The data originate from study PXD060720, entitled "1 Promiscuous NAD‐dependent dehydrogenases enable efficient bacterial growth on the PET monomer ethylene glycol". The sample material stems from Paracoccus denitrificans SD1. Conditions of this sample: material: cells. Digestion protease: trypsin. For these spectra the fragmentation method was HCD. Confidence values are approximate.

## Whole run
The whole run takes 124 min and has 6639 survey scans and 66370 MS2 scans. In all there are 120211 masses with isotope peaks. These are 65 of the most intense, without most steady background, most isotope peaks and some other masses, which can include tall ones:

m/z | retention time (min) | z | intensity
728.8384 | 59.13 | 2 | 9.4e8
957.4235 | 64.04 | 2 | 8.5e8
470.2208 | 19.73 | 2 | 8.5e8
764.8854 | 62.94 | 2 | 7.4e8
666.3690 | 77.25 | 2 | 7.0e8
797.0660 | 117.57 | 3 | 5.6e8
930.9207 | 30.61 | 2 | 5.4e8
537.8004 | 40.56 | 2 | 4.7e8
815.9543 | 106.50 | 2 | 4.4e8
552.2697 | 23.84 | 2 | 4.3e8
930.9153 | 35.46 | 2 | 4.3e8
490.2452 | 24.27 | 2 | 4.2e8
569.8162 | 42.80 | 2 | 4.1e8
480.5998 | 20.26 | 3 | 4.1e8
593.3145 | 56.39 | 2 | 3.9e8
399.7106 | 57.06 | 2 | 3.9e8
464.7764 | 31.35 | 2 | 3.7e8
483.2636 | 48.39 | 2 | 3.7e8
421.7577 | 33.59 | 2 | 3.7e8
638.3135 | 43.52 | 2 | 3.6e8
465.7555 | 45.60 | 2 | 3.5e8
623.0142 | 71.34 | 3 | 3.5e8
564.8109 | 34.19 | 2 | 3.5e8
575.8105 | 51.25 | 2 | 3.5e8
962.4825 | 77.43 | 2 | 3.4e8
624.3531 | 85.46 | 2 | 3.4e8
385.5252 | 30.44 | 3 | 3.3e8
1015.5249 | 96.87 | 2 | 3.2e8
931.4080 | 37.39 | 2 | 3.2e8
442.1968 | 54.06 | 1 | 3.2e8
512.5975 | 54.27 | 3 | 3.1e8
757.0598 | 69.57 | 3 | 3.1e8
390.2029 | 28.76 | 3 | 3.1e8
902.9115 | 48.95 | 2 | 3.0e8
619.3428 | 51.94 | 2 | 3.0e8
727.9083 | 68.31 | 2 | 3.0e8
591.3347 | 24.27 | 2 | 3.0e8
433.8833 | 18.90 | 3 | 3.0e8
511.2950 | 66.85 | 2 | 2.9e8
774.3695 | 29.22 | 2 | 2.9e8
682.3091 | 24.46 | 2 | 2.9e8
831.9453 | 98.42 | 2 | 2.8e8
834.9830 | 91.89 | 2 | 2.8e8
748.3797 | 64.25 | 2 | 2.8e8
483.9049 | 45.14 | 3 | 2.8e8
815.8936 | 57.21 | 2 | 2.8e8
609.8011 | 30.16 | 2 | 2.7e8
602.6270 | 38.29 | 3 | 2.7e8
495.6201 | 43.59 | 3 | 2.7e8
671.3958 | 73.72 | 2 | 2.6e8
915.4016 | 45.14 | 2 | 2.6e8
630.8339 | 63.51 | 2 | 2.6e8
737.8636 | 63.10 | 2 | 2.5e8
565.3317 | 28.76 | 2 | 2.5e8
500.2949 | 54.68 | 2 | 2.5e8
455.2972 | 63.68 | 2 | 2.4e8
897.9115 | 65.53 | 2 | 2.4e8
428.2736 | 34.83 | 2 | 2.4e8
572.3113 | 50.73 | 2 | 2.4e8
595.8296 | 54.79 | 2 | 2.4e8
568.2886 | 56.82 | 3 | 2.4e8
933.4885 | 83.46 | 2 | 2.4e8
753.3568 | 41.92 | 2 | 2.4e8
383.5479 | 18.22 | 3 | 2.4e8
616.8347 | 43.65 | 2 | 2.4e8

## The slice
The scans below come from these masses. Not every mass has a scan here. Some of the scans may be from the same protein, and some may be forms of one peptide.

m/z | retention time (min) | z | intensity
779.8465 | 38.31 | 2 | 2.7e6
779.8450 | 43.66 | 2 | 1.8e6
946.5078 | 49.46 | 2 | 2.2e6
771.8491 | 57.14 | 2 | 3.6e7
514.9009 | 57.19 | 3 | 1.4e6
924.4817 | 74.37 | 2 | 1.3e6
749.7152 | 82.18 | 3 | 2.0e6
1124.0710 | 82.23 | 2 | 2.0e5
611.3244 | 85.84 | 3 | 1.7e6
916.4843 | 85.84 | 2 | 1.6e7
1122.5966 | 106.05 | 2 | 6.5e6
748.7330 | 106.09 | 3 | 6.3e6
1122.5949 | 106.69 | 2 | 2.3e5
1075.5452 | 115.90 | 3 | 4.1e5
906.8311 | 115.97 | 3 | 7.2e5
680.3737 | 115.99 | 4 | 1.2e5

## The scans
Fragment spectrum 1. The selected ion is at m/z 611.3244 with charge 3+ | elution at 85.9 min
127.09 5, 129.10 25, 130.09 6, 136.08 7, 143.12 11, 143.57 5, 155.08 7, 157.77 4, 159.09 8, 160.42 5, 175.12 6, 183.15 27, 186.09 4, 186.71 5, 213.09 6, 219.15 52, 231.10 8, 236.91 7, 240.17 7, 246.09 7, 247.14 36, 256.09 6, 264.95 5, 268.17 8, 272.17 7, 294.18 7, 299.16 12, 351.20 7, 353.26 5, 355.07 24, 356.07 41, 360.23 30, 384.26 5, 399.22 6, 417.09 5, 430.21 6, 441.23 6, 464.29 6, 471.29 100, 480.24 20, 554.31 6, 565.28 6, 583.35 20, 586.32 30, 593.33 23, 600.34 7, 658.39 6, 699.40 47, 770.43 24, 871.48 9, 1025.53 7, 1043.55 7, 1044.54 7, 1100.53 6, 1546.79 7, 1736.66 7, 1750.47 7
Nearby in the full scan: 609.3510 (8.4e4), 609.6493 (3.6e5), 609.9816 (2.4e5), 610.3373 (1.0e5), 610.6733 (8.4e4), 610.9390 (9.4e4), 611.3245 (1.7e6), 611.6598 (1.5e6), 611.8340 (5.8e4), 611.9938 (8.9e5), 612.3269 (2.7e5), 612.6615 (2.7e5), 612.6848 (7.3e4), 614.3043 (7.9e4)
Top hit: FVILGGAMGDTALDPAGVK, 99%
Identified fragments: 471.29: y5 | 219.15: a2 | 699.40: y7 | 247.14: b2 | 360.23: b3 | 586.32: y6 | 129.10: y1-18 | 770.43: y8 | 871.48: y9 | 1043.55: y11 | 1025.53: y11-18 | 213.09: internal DP | 130.09: y1-17 | 658.39: b7 | 186.09: internal GGA

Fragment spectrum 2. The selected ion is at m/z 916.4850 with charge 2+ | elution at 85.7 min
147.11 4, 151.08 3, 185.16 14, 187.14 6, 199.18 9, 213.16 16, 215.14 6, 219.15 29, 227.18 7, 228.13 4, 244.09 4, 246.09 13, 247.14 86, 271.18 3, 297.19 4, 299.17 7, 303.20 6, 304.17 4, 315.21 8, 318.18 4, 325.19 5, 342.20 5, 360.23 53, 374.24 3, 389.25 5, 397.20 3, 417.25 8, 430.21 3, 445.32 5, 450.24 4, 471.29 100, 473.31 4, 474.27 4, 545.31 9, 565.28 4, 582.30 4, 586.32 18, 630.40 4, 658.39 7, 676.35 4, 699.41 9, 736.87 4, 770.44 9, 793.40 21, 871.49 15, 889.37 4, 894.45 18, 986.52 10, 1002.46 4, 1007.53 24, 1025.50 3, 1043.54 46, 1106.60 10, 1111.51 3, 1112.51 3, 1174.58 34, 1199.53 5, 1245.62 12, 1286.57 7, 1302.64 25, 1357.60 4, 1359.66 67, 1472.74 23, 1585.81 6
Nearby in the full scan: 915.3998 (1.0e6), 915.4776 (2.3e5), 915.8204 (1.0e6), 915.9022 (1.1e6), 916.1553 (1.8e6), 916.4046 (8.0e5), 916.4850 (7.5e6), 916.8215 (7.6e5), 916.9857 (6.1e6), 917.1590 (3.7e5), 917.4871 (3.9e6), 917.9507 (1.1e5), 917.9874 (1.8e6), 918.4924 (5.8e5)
The same neutral mass as scan 1, at another charge and at about the same time. Recurring here: that scan's b3, b7, y5, y6, y7, y8, y9 and y11.
Top hit: FVILGGAMGDTALDPAGVK, 99%
Identified fragments: 471.29: y5 | 247.14: b2 | 1359.66: y15 | 360.23: b3 | 1043.54: y11 | 1174.58: y12 | 219.15: a2 | 1302.64: y14 | 1472.74: y16 | 586.32: y6 | 213.16: internal VI | 871.49: y9 | 185.16: internal VI-28 | 1245.62: y13 | 986.52: y10 | 699.41: y7 | 770.44: y8 | 199.18: internal IL-28 | 299.17: internal LGGA | 227.18: internal IL | 658.39: b7 | 1585.81: y17 | 303.20: y3 | 325.19: internal PAGV | 445.32: a4 | 736.87: y16^2 | 228.13: internal LGG | 473.31: b4 | 630.40: a7 | 147.11: y1 | 374.24: y4

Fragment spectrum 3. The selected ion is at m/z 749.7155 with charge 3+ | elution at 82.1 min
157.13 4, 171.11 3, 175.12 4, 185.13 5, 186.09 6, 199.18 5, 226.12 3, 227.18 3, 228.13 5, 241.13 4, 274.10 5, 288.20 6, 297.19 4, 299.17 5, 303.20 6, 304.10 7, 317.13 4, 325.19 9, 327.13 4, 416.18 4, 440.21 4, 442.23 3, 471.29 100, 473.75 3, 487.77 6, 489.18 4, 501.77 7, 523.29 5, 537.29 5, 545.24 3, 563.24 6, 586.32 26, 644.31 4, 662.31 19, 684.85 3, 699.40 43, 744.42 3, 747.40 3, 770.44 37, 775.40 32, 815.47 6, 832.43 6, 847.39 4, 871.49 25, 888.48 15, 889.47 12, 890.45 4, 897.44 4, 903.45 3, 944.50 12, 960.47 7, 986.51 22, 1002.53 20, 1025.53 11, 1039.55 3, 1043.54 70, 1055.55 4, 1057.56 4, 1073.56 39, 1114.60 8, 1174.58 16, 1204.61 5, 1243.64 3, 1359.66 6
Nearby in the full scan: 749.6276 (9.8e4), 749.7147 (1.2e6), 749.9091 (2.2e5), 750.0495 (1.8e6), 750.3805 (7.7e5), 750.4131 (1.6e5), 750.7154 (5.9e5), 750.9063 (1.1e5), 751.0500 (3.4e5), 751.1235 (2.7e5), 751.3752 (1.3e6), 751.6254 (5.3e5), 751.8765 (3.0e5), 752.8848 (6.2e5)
Against scan 2, this peptide measures about 415.17 Da heavier. The peaks in common include that scan's y6, y7, y8, y9, y10, y11, y12 and y15. Shifted by that mass: that scan's b2 to 662.31 (b6 here), b3 to 775.40 (b7 here), b4 to 888.48 (b8 here), b7 to 1073.56 (b11 here).
Top hit: GN(+0.98)DKFVILGGAMGDTALDPAGVK, 95%
Identified fragments: 471.29: y5 | 1043.54: y11 | 699.40: y7 | 1073.56: b11 | 770.44: y8 | 775.40: b7 | 586.32: y6 | 871.49: y9 | 986.51: y10 | 1002.53: b10 | 662.31: b6 | 1174.58: y12 | 888.48: b8 | 1025.53: y11-18 | 325.19: internal PAGV | 501.77: b10^2 | 304.10: internal MGD | 303.20: y3 | 563.24: b5 | 1359.66: y15 | 186.09: internal GGA | 185.13: internal AL | 228.13: internal LGG | 299.17: internal LGGA | 274.10: internal GDT | 1204.61: b12 | 537.29: b11^2 | 199.18: internal IL-28 | 416.18: b4 | 1055.55: b11-18 | 157.13: internal AL-28 | 644.31: b6-18 | 317.13: internal GGAM | 227.18: internal IL | 171.11: internal LG | 226.12: internal PAG | 747.40: a7 | 545.24: b5-18

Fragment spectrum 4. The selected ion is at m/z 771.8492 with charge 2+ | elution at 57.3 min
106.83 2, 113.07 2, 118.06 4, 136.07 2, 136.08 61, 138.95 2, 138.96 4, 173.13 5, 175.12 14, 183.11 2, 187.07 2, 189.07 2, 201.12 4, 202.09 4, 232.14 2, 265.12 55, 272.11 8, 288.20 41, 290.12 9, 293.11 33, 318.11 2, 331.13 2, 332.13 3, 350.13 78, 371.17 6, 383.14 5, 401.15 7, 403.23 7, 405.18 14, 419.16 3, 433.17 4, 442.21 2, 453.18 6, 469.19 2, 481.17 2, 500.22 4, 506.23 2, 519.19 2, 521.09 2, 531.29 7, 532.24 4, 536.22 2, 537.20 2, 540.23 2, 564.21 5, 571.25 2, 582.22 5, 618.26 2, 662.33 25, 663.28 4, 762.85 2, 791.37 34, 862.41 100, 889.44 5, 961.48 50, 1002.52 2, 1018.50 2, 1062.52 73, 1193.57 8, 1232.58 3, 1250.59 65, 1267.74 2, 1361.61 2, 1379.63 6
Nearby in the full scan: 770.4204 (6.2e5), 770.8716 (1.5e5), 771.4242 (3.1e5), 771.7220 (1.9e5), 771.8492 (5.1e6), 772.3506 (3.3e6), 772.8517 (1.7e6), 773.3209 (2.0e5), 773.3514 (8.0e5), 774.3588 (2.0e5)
Top hit: YEGMTVAEMQDLR, 99%
Identified fragments: 862.41: y7 | 350.13: b3 | 1062.52: y9 | 1250.59: y11 | 136.08: Imm-Y | 265.12: a2 | 961.48: y8 | 288.20: y2 | 791.37: y6 | 293.11: b2 | 662.33: y5 | 175.12: y1 | 290.12: internal GMT | 1193.57: y10 | 272.11: internal GMT-18 | 531.29: y4 | 403.23: y3 | 1379.63: y12 | 453.18: a4 | 564.21: b5-18 | 173.13: internal TV-28 | 582.22: b5 | 201.12: internal TV | 663.28: b6-18 | 1232.58: y11-18 | 332.13: b3-18 | 419.16: internal EGMT | 187.07: internal EG | 318.11: internal EGM | 183.11: internal TV-18 | 189.07: internal GM | 762.85: prec-18^2 | 481.17: b4 | 1361.61: y12-18

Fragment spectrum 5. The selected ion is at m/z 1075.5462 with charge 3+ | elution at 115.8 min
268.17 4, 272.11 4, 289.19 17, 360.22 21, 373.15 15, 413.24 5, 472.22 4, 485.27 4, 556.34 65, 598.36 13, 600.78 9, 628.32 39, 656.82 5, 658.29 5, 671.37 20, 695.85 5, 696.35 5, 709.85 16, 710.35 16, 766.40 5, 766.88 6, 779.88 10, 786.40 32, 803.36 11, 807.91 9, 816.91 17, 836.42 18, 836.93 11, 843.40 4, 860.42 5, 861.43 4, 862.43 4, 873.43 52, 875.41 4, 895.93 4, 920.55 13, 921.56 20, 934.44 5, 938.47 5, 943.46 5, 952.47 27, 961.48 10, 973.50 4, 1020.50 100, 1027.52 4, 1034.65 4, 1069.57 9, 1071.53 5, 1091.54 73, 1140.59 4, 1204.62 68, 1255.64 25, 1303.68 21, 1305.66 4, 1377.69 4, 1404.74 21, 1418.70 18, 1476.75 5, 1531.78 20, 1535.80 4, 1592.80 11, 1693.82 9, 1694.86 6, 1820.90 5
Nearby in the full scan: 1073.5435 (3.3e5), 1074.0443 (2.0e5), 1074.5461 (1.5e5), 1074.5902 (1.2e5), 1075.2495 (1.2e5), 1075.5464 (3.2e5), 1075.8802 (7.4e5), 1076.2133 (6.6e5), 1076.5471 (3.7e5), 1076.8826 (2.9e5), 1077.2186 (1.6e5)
Top hit: IALDGKPCASIADYLTGMTVLAFSDDPVAAAK, 90%
Identified fragments: 1020.50: y10 | 1091.54: y11 | 1204.62: y12 | 556.34: y6 | 873.43: y9 | 628.32: b13^2 | 786.40: y8 | 952.47: b19-18^2 | 1255.64: b13 | 360.22: y4 | 1303.68: y13 | 1404.74: y14 | 671.37: y7 | 1531.78: b15 | 1418.70: b14 | 836.42: b17-18^2 | 289.19: y3 | 816.91: b16^2 | 710.35: b14^2 13C | 709.85: b14^2 | 598.36: b6 | 1592.80: y16 | 961.48: b19^2 | 1069.57: b11 | 807.91: b16-18^2 | 413.24: b4 | 766.40: b15^2 | 938.47: b10-18 | 1820.90: b18 | 268.17: internal PVA | 472.22: internal PCASI | 272.11: internal PCA

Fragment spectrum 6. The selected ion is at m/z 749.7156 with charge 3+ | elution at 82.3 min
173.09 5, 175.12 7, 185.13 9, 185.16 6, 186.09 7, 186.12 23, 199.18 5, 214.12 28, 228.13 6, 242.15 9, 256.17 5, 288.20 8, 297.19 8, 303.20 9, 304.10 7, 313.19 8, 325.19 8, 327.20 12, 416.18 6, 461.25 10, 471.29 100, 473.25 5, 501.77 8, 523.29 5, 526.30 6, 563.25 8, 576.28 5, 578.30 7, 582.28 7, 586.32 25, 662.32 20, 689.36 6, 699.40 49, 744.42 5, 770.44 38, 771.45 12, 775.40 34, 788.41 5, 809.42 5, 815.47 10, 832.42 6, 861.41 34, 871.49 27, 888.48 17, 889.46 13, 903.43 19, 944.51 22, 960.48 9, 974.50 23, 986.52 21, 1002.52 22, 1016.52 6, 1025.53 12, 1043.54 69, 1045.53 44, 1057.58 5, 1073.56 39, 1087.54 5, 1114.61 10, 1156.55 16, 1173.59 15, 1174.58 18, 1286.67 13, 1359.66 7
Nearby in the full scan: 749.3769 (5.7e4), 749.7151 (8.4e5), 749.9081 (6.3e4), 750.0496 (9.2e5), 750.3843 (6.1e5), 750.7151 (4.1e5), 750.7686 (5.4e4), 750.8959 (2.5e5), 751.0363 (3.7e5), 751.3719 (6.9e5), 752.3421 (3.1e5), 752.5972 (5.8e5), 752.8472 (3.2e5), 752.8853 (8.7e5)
Same precursor as scan 3 and at about the same time. The peaks in common include scan 3's y6, y7, y8, y9, y10, y11, y12 and y15.
Top hit: GN(+0.98)DKFVILGGAMGDTALDPAGVK, 95%
Identified fragments: 471.29: y5 | 1043.54: y11 | 699.40: y7 | 1073.56: b11 | 770.44: y8 | 775.40: b7 | 871.49: y9 | 586.32: y6 | 1002.52: b10 | 986.52: y10 | 662.32: b6 | 1174.58: y12 | 888.48: b8 | 1025.53: y11-18 | 185.13: internal AL | 303.20: y3 | 325.19: internal PAGV | 563.25: b5 | 501.77: b10^2 | 304.10: internal MGD | 186.09: internal GGA | 1359.66: y15 | 416.18: b4 | 228.13: internal LGG | 473.25: b9^2 | 173.09: internal TA

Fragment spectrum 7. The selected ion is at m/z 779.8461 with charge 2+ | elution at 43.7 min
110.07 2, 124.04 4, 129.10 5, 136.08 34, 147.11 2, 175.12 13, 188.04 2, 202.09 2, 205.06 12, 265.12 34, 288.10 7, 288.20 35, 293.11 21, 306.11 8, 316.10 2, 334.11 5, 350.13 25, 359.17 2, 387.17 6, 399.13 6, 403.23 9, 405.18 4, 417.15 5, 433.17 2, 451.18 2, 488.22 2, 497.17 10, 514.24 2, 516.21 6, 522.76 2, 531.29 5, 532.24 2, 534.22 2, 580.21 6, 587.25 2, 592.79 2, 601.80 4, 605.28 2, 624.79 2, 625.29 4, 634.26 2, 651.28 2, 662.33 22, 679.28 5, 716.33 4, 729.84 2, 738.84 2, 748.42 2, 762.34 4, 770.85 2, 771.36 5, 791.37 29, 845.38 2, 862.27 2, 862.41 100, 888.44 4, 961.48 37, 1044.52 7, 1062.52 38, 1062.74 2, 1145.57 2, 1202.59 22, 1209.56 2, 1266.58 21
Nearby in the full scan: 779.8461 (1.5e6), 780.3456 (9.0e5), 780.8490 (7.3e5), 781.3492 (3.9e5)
Compared with scan 4, this peptide measures about 15.99 Da heavier. The peaks in common include that scan's y2, y3, y4, y5, y6, y7, y8 and y9. Moved by the same mass: that scan's b4 to 497.17, y10 to 1209.56, y11 to 1266.58.
Top hit: YEGM(+15.99)TVAEMQDLR, 99%
Identified fragments: 862.41: y7 | 1062.52: y9 | 961.48: y8 | 288.20: y2 | 136.08: Imm-Y | 265.12: a2 | 791.37: y6 | 350.13: b3 | 662.33: y5 | 1202.59: y11-64 | 1266.58: y11 | 293.11: b2 | 175.12: y1 | 205.06: internal GM(+15.99) | 497.17: b4 | 403.23: y3 | 306.11: internal GM(+15.99)T | 288.10: internal GM(+15.99)T-18 | 580.21: b5-18 | 531.29: y4 | 334.11: internal EGM(+15.99) | 679.28: b6-18 | 405.18: internal GM(+15.99)TV | 488.22: internal MQDL | 1145.57: y10-64 | 316.10: internal EGM(+15.99)-18 | 845.38: y7-17 | 605.28: y10^2 | 624.79: y11-18^2 | 522.76: y9-18^2 | 534.22: b5-64 | 433.17: b4-64 | 1209.56: y10

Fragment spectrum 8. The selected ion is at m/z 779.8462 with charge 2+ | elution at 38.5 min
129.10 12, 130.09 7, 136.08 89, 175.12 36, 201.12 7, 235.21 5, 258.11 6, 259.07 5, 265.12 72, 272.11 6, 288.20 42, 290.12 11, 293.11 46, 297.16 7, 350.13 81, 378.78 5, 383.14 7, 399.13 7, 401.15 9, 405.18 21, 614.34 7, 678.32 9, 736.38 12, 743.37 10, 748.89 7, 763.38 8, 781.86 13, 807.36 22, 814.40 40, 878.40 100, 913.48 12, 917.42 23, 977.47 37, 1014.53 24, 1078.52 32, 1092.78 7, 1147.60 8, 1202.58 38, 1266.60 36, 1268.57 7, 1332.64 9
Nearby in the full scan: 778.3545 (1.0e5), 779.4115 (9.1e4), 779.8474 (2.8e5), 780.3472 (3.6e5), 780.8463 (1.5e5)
The same precursor as scan 7, but 5 min earlier. A modification may sit on another residue here, which would move the fragments between the two sites. The peaks in common include that scan's b2, b3, y1 and y2.
Top hit: YEGMTVAEM(+15.99)QDLR, 99%
Identified fragments: 878.40: y7 | 136.08: Imm-Y | 350.13: b3 | 265.12: a2 | 293.11: b2 | 288.20: y2 | 1202.58: y11-64 | 977.47: y8 | 175.12: y1 | 1078.52: y9 | 1014.53: y9-64 | 807.36: y6 | 913.48: y8-64 | 290.12: internal GMT | 743.37: y6-64 | 678.32: y5 | 201.12: internal TV | 272.11: internal GMT-18

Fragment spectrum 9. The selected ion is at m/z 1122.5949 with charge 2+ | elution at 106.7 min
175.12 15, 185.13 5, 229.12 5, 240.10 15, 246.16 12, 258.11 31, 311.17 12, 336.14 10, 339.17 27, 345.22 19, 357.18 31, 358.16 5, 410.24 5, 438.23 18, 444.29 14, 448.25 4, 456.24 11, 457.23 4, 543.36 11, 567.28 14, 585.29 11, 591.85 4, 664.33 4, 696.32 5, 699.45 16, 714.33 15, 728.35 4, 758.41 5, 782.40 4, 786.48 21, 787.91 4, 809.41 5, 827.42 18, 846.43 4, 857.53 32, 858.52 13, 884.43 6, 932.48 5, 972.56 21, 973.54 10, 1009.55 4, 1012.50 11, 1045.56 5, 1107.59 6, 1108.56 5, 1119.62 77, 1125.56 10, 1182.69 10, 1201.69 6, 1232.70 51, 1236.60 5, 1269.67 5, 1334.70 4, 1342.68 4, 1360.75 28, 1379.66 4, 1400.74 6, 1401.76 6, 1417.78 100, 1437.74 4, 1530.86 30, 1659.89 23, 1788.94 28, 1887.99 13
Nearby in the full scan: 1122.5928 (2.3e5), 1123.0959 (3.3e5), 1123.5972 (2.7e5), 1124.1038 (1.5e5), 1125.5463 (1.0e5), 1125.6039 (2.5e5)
Top hit: EQVVEELGQIFDASGVVVVAR, 99%
Identified fragments: 1417.78: y14 | 1119.62: y11 | 1232.70: y12 | 857.53: y9 | 357.18: b3 | 258.11: b2 | 1530.86: y15 | 1788.94: y17 | 1360.75: y13 | 339.17: b3-18 | 1659.89: y16 | 972.56: y10 | 786.48: y8 | 345.22: y3 | 827.42: b7 | 438.23: b4-18 | 699.45: y7 | 175.12: y1 | 240.10: b2-18 | 714.33: b6 | 567.28: b5-18 | 444.29: y4 | 1887.99: y18 | 246.16: y2 | 585.29: b5 | 456.24: b4 | 543.36: y5 | 1012.50: b9 | 1125.56: b10 | 884.43: b8 | 1400.74: y14-17 | 1108.56: b10-17 | 229.12: internal VE | 809.41: b7-18 | 358.16: internal VEE | 696.32: b6-18 | 457.23: internal VVEE

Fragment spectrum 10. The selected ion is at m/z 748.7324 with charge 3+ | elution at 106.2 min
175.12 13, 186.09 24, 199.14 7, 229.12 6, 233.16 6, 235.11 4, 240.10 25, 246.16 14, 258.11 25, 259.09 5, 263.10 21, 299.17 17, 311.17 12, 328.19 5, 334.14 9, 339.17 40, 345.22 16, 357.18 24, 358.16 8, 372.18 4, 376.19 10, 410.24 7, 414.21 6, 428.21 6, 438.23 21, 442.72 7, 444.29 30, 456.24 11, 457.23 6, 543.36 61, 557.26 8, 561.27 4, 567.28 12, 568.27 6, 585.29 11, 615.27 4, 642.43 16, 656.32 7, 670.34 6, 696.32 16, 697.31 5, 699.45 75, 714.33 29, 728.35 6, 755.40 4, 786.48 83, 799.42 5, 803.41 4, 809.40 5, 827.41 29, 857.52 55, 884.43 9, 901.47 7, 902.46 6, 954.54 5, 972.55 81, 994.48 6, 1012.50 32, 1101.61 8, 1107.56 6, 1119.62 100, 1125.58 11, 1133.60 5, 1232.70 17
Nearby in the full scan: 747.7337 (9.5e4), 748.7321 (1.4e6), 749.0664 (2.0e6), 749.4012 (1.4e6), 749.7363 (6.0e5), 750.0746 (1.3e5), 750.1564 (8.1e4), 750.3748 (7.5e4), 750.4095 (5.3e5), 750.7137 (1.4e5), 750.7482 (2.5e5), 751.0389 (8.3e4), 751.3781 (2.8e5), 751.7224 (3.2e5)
The same neutral mass as scan 9, at another charge. Recurring here: that scan's y4, y5, y7, y8, y9, y10, y11 and y12.
Top hit: EQVVEELGQIFDASGVVVVAR, 99%
Identified fragments: 1119.62: y11 | 786.48: y8 | 972.55: y10 | 699.45: y7 | 543.36: y5 | 857.52: y9 | 339.17: b3-18 | 1012.50: b9 | 444.29: y4 | 714.33: b6 | 827.41: b7 | 258.11: b2 | 240.10: b2-18 | 357.18: b3 | 186.09: internal GQ | 438.23: b4-18 | 263.10: internal FD | 1232.70: y12 | 299.17: internal LGQ | 696.32: b6-18 | 345.22: y3 | 642.43: y6 | 246.16: y2 | 175.12: y1 | 567.28: b5-18 | 1125.58: b10 | 585.29: b5 | 456.24: b4 | 376.19: internal IFD | 334.14: internal FDA | 884.43: b8 | 1101.61: y11-18 | 199.14: internal VV | 457.23: internal VVEE | 994.48: b9-18 | 229.12: internal VE | 1107.56: b10-18 | 809.40: b7-18 | 954.54: y10-18 | 799.42: a7 | 259.09: internal EE | 235.11: internal FD-28 | 372.18: internal EEL

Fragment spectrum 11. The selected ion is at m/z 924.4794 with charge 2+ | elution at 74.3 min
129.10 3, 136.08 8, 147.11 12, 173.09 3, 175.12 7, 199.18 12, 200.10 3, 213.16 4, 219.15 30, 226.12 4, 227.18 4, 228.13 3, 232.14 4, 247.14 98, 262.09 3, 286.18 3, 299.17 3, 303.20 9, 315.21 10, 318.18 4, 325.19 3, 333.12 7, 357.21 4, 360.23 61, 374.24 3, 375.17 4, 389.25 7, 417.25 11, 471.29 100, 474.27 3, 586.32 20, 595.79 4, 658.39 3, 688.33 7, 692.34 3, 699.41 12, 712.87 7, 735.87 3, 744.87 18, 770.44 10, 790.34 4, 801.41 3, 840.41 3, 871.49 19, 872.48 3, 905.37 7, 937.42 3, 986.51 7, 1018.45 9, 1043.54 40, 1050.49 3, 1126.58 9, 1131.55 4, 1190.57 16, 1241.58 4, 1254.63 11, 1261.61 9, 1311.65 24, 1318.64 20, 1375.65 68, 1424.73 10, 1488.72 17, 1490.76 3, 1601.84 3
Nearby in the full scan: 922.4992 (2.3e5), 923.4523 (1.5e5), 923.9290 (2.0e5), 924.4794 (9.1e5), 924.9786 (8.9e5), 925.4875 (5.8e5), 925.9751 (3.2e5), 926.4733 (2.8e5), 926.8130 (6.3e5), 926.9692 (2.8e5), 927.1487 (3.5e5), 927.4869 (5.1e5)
Compared with scan 2, this peptide measures about 15.99 Da heavier. The peaks in common include that scan's y4, y5, y6, y7, y8, y9, y10 and y11. Shifted by that mass: that scan's y12 to 1190.57, y13 to 1261.61, y14 to 1318.64, y15 to 1375.65, y16 to 1488.72.
Top hit: FVILGGAM(+15.99)GDTALDPAGVK, 99%
Identified fragments: 471.29: y5 | 247.14: b2 | 1375.65: y15 | 360.23: b3 | 1043.54: y11 | 219.15: a2 | 1311.65: y15-64 | 1318.64: y14 | 586.32: y6 | 871.49: y9 | 744.87: y16^2 | 1488.72: y16 | 1190.57: y12 | 199.18: internal IL-28 | 699.41: y7 | 147.11: y1 | 1254.63: y14-64 | 1424.73: y16-64 | 770.44: y8 | 1261.61: y13 | 303.20: y3 | 1126.58: y12-64 | 688.33: y15^2 | 333.12: internal GGAM(+15.99) | 986.51: y10 | 712.87: y16-64^2 | 227.18: internal IL | 1131.55: b12-18 | 595.79: y12^2 | 357.21: y4-17 | 226.12: internal PAG | 213.16: internal VI | 173.09: internal TA | 129.10: y1-18 | 658.39: b7 | 228.13: internal LGG | 325.19: internal PAGV | 801.41: y17^2 | 1601.84: y17 | 735.87: y16-18^2 | 286.18: y3-17 | 374.24: y4 | 299.17: internal LGGA

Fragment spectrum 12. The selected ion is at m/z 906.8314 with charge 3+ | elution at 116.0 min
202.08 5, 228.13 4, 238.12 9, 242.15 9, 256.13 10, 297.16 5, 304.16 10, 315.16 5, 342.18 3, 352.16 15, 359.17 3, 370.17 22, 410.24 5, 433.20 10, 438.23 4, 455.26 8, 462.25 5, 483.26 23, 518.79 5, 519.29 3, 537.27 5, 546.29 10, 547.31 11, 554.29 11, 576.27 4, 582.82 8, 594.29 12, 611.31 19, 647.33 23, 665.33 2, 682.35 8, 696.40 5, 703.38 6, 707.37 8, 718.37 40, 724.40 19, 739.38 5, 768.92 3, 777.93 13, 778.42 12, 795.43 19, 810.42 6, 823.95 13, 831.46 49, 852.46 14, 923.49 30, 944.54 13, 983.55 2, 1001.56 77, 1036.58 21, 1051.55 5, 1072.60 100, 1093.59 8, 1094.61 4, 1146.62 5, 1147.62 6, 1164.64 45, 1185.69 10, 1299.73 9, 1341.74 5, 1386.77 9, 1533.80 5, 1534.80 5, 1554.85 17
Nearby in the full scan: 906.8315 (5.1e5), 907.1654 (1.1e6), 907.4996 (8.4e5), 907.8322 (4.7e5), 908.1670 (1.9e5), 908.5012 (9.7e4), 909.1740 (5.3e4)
Top hit: IGAPASNIAGAIGAPASNIAGILATLEER, 99%
Identified fragments: 1072.60: y10 | 1001.56: y9 | 831.46: y7 | 1164.64: b14 | 718.37: y6 | 923.49: b11 | 483.26: internal PASNI | 647.33: y5 | 370.17: internal PASN | 1036.58: b12 | 611.31: b7 | 724.40: b8 | 795.43: b9 | 1554.85: y15 | 852.46: b10 | 944.54: y8 | 777.93: y15^2 | 594.29: b7-17 | 554.29: internal PASNIA | 433.20: y3 | 256.13: internal PAS | 546.29: y4 | 1185.69: y11 | 304.16: y2 | 1386.77: y13 | 1299.73: y12 | 238.12: internal PAS-18 | 242.15: b3 | 1093.59: b13 | 707.37: b8-17 | 1147.62: b14-18 13C | 315.16: y5-18^2 | 1146.62: b14-18 | 696.40: a8 | 410.24: b5 | 1534.80: b18 13C | 297.16: internal GAPA | 202.08: internal SN | 1533.80: b18 | 228.13: internal NI | 768.92: y15-18^2 | 983.55: y9-18

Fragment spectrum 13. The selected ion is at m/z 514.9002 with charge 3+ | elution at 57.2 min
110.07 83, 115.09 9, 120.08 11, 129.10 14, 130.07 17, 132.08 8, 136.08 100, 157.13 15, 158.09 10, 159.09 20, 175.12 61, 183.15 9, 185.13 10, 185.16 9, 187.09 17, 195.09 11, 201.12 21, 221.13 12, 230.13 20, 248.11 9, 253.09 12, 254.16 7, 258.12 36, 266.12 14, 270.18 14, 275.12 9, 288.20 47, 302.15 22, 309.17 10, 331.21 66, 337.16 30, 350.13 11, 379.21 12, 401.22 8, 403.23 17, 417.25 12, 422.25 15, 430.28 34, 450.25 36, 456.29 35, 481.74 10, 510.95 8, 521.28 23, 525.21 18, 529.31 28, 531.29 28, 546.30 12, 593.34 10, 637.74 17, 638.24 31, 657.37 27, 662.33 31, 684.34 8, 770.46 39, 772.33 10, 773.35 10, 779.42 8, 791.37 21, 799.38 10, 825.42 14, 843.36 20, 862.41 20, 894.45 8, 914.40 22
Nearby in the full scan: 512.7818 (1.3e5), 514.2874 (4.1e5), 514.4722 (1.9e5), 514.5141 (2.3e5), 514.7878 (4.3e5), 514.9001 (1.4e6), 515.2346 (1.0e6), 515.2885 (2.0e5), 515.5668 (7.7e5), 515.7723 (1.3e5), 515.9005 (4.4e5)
Same neutral mass as scan 4, at another charge and at about the same time. Shared peaks include that scan's b3, y1, y2, y3, y4, y5, y6 and y7.
Top hit: YEGMTVAEMQDLR, 99%
Identified fragments: 136.08: Imm-Y | 175.12: y1 | 288.20: y2 | 662.33: y5 | 531.29: y4 | 791.37: y6 | 862.41: y7 | 403.23: y3 | 350.13: b3 | 158.09: y1-17

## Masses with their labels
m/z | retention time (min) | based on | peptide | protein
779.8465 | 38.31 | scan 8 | YEGMTVAEM(+15.99)QDLR | rplJ
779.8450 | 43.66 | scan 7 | YEGM(+15.99)TVAEMQDLR | rplJ
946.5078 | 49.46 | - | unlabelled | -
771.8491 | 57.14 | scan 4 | YEGMTVAEMQDLR | rplJ
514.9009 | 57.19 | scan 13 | YEGMTVAEMQDLR | rplJ
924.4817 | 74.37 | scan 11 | FVILGGAM(+15.99)GDTALDPAGVK | rplJ
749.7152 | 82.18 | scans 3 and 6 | GN(+0.98)DKFVILGGAMGDTALDPAGVK | rplJ
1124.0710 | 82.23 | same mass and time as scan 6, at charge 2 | GN(+0.98)DKFVILGGAMGDTALDPAGVK | rplJ
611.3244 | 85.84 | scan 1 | FVILGGAMGDTALDPAGVK | rplJ
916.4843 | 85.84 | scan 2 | FVILGGAMGDTALDPAGVK | rplJ
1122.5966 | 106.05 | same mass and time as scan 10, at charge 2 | EQVVEELGQIFDASGVVVVAR | rplJ
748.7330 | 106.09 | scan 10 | EQVVEELGQIFDASGVVVVAR | rplJ
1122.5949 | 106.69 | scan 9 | EQVVEELGQIFDASGVVVVAR | rplJ
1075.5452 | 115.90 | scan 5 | IALDGKPCASIADYLTGMTVLAFSDDPVAAAK | rplJ
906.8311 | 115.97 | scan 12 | IGAPASNIAGAIGAPASNIAGILATLEER | rplJ
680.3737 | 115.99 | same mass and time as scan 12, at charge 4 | IGAPASNIAGAIGAPASNIAGILATLEER | rplJ

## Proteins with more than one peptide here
- Scans 1, 2, 3, 4, 5, 6, 7, 8, 9, 10, 11, 12 and 13: 6 peptides of Large ribosomal subunit protein uL10 (rplJ, A1B013). These scans cover residues 7-40, 60-91, 99-121 and 140-168 of its 171 residues.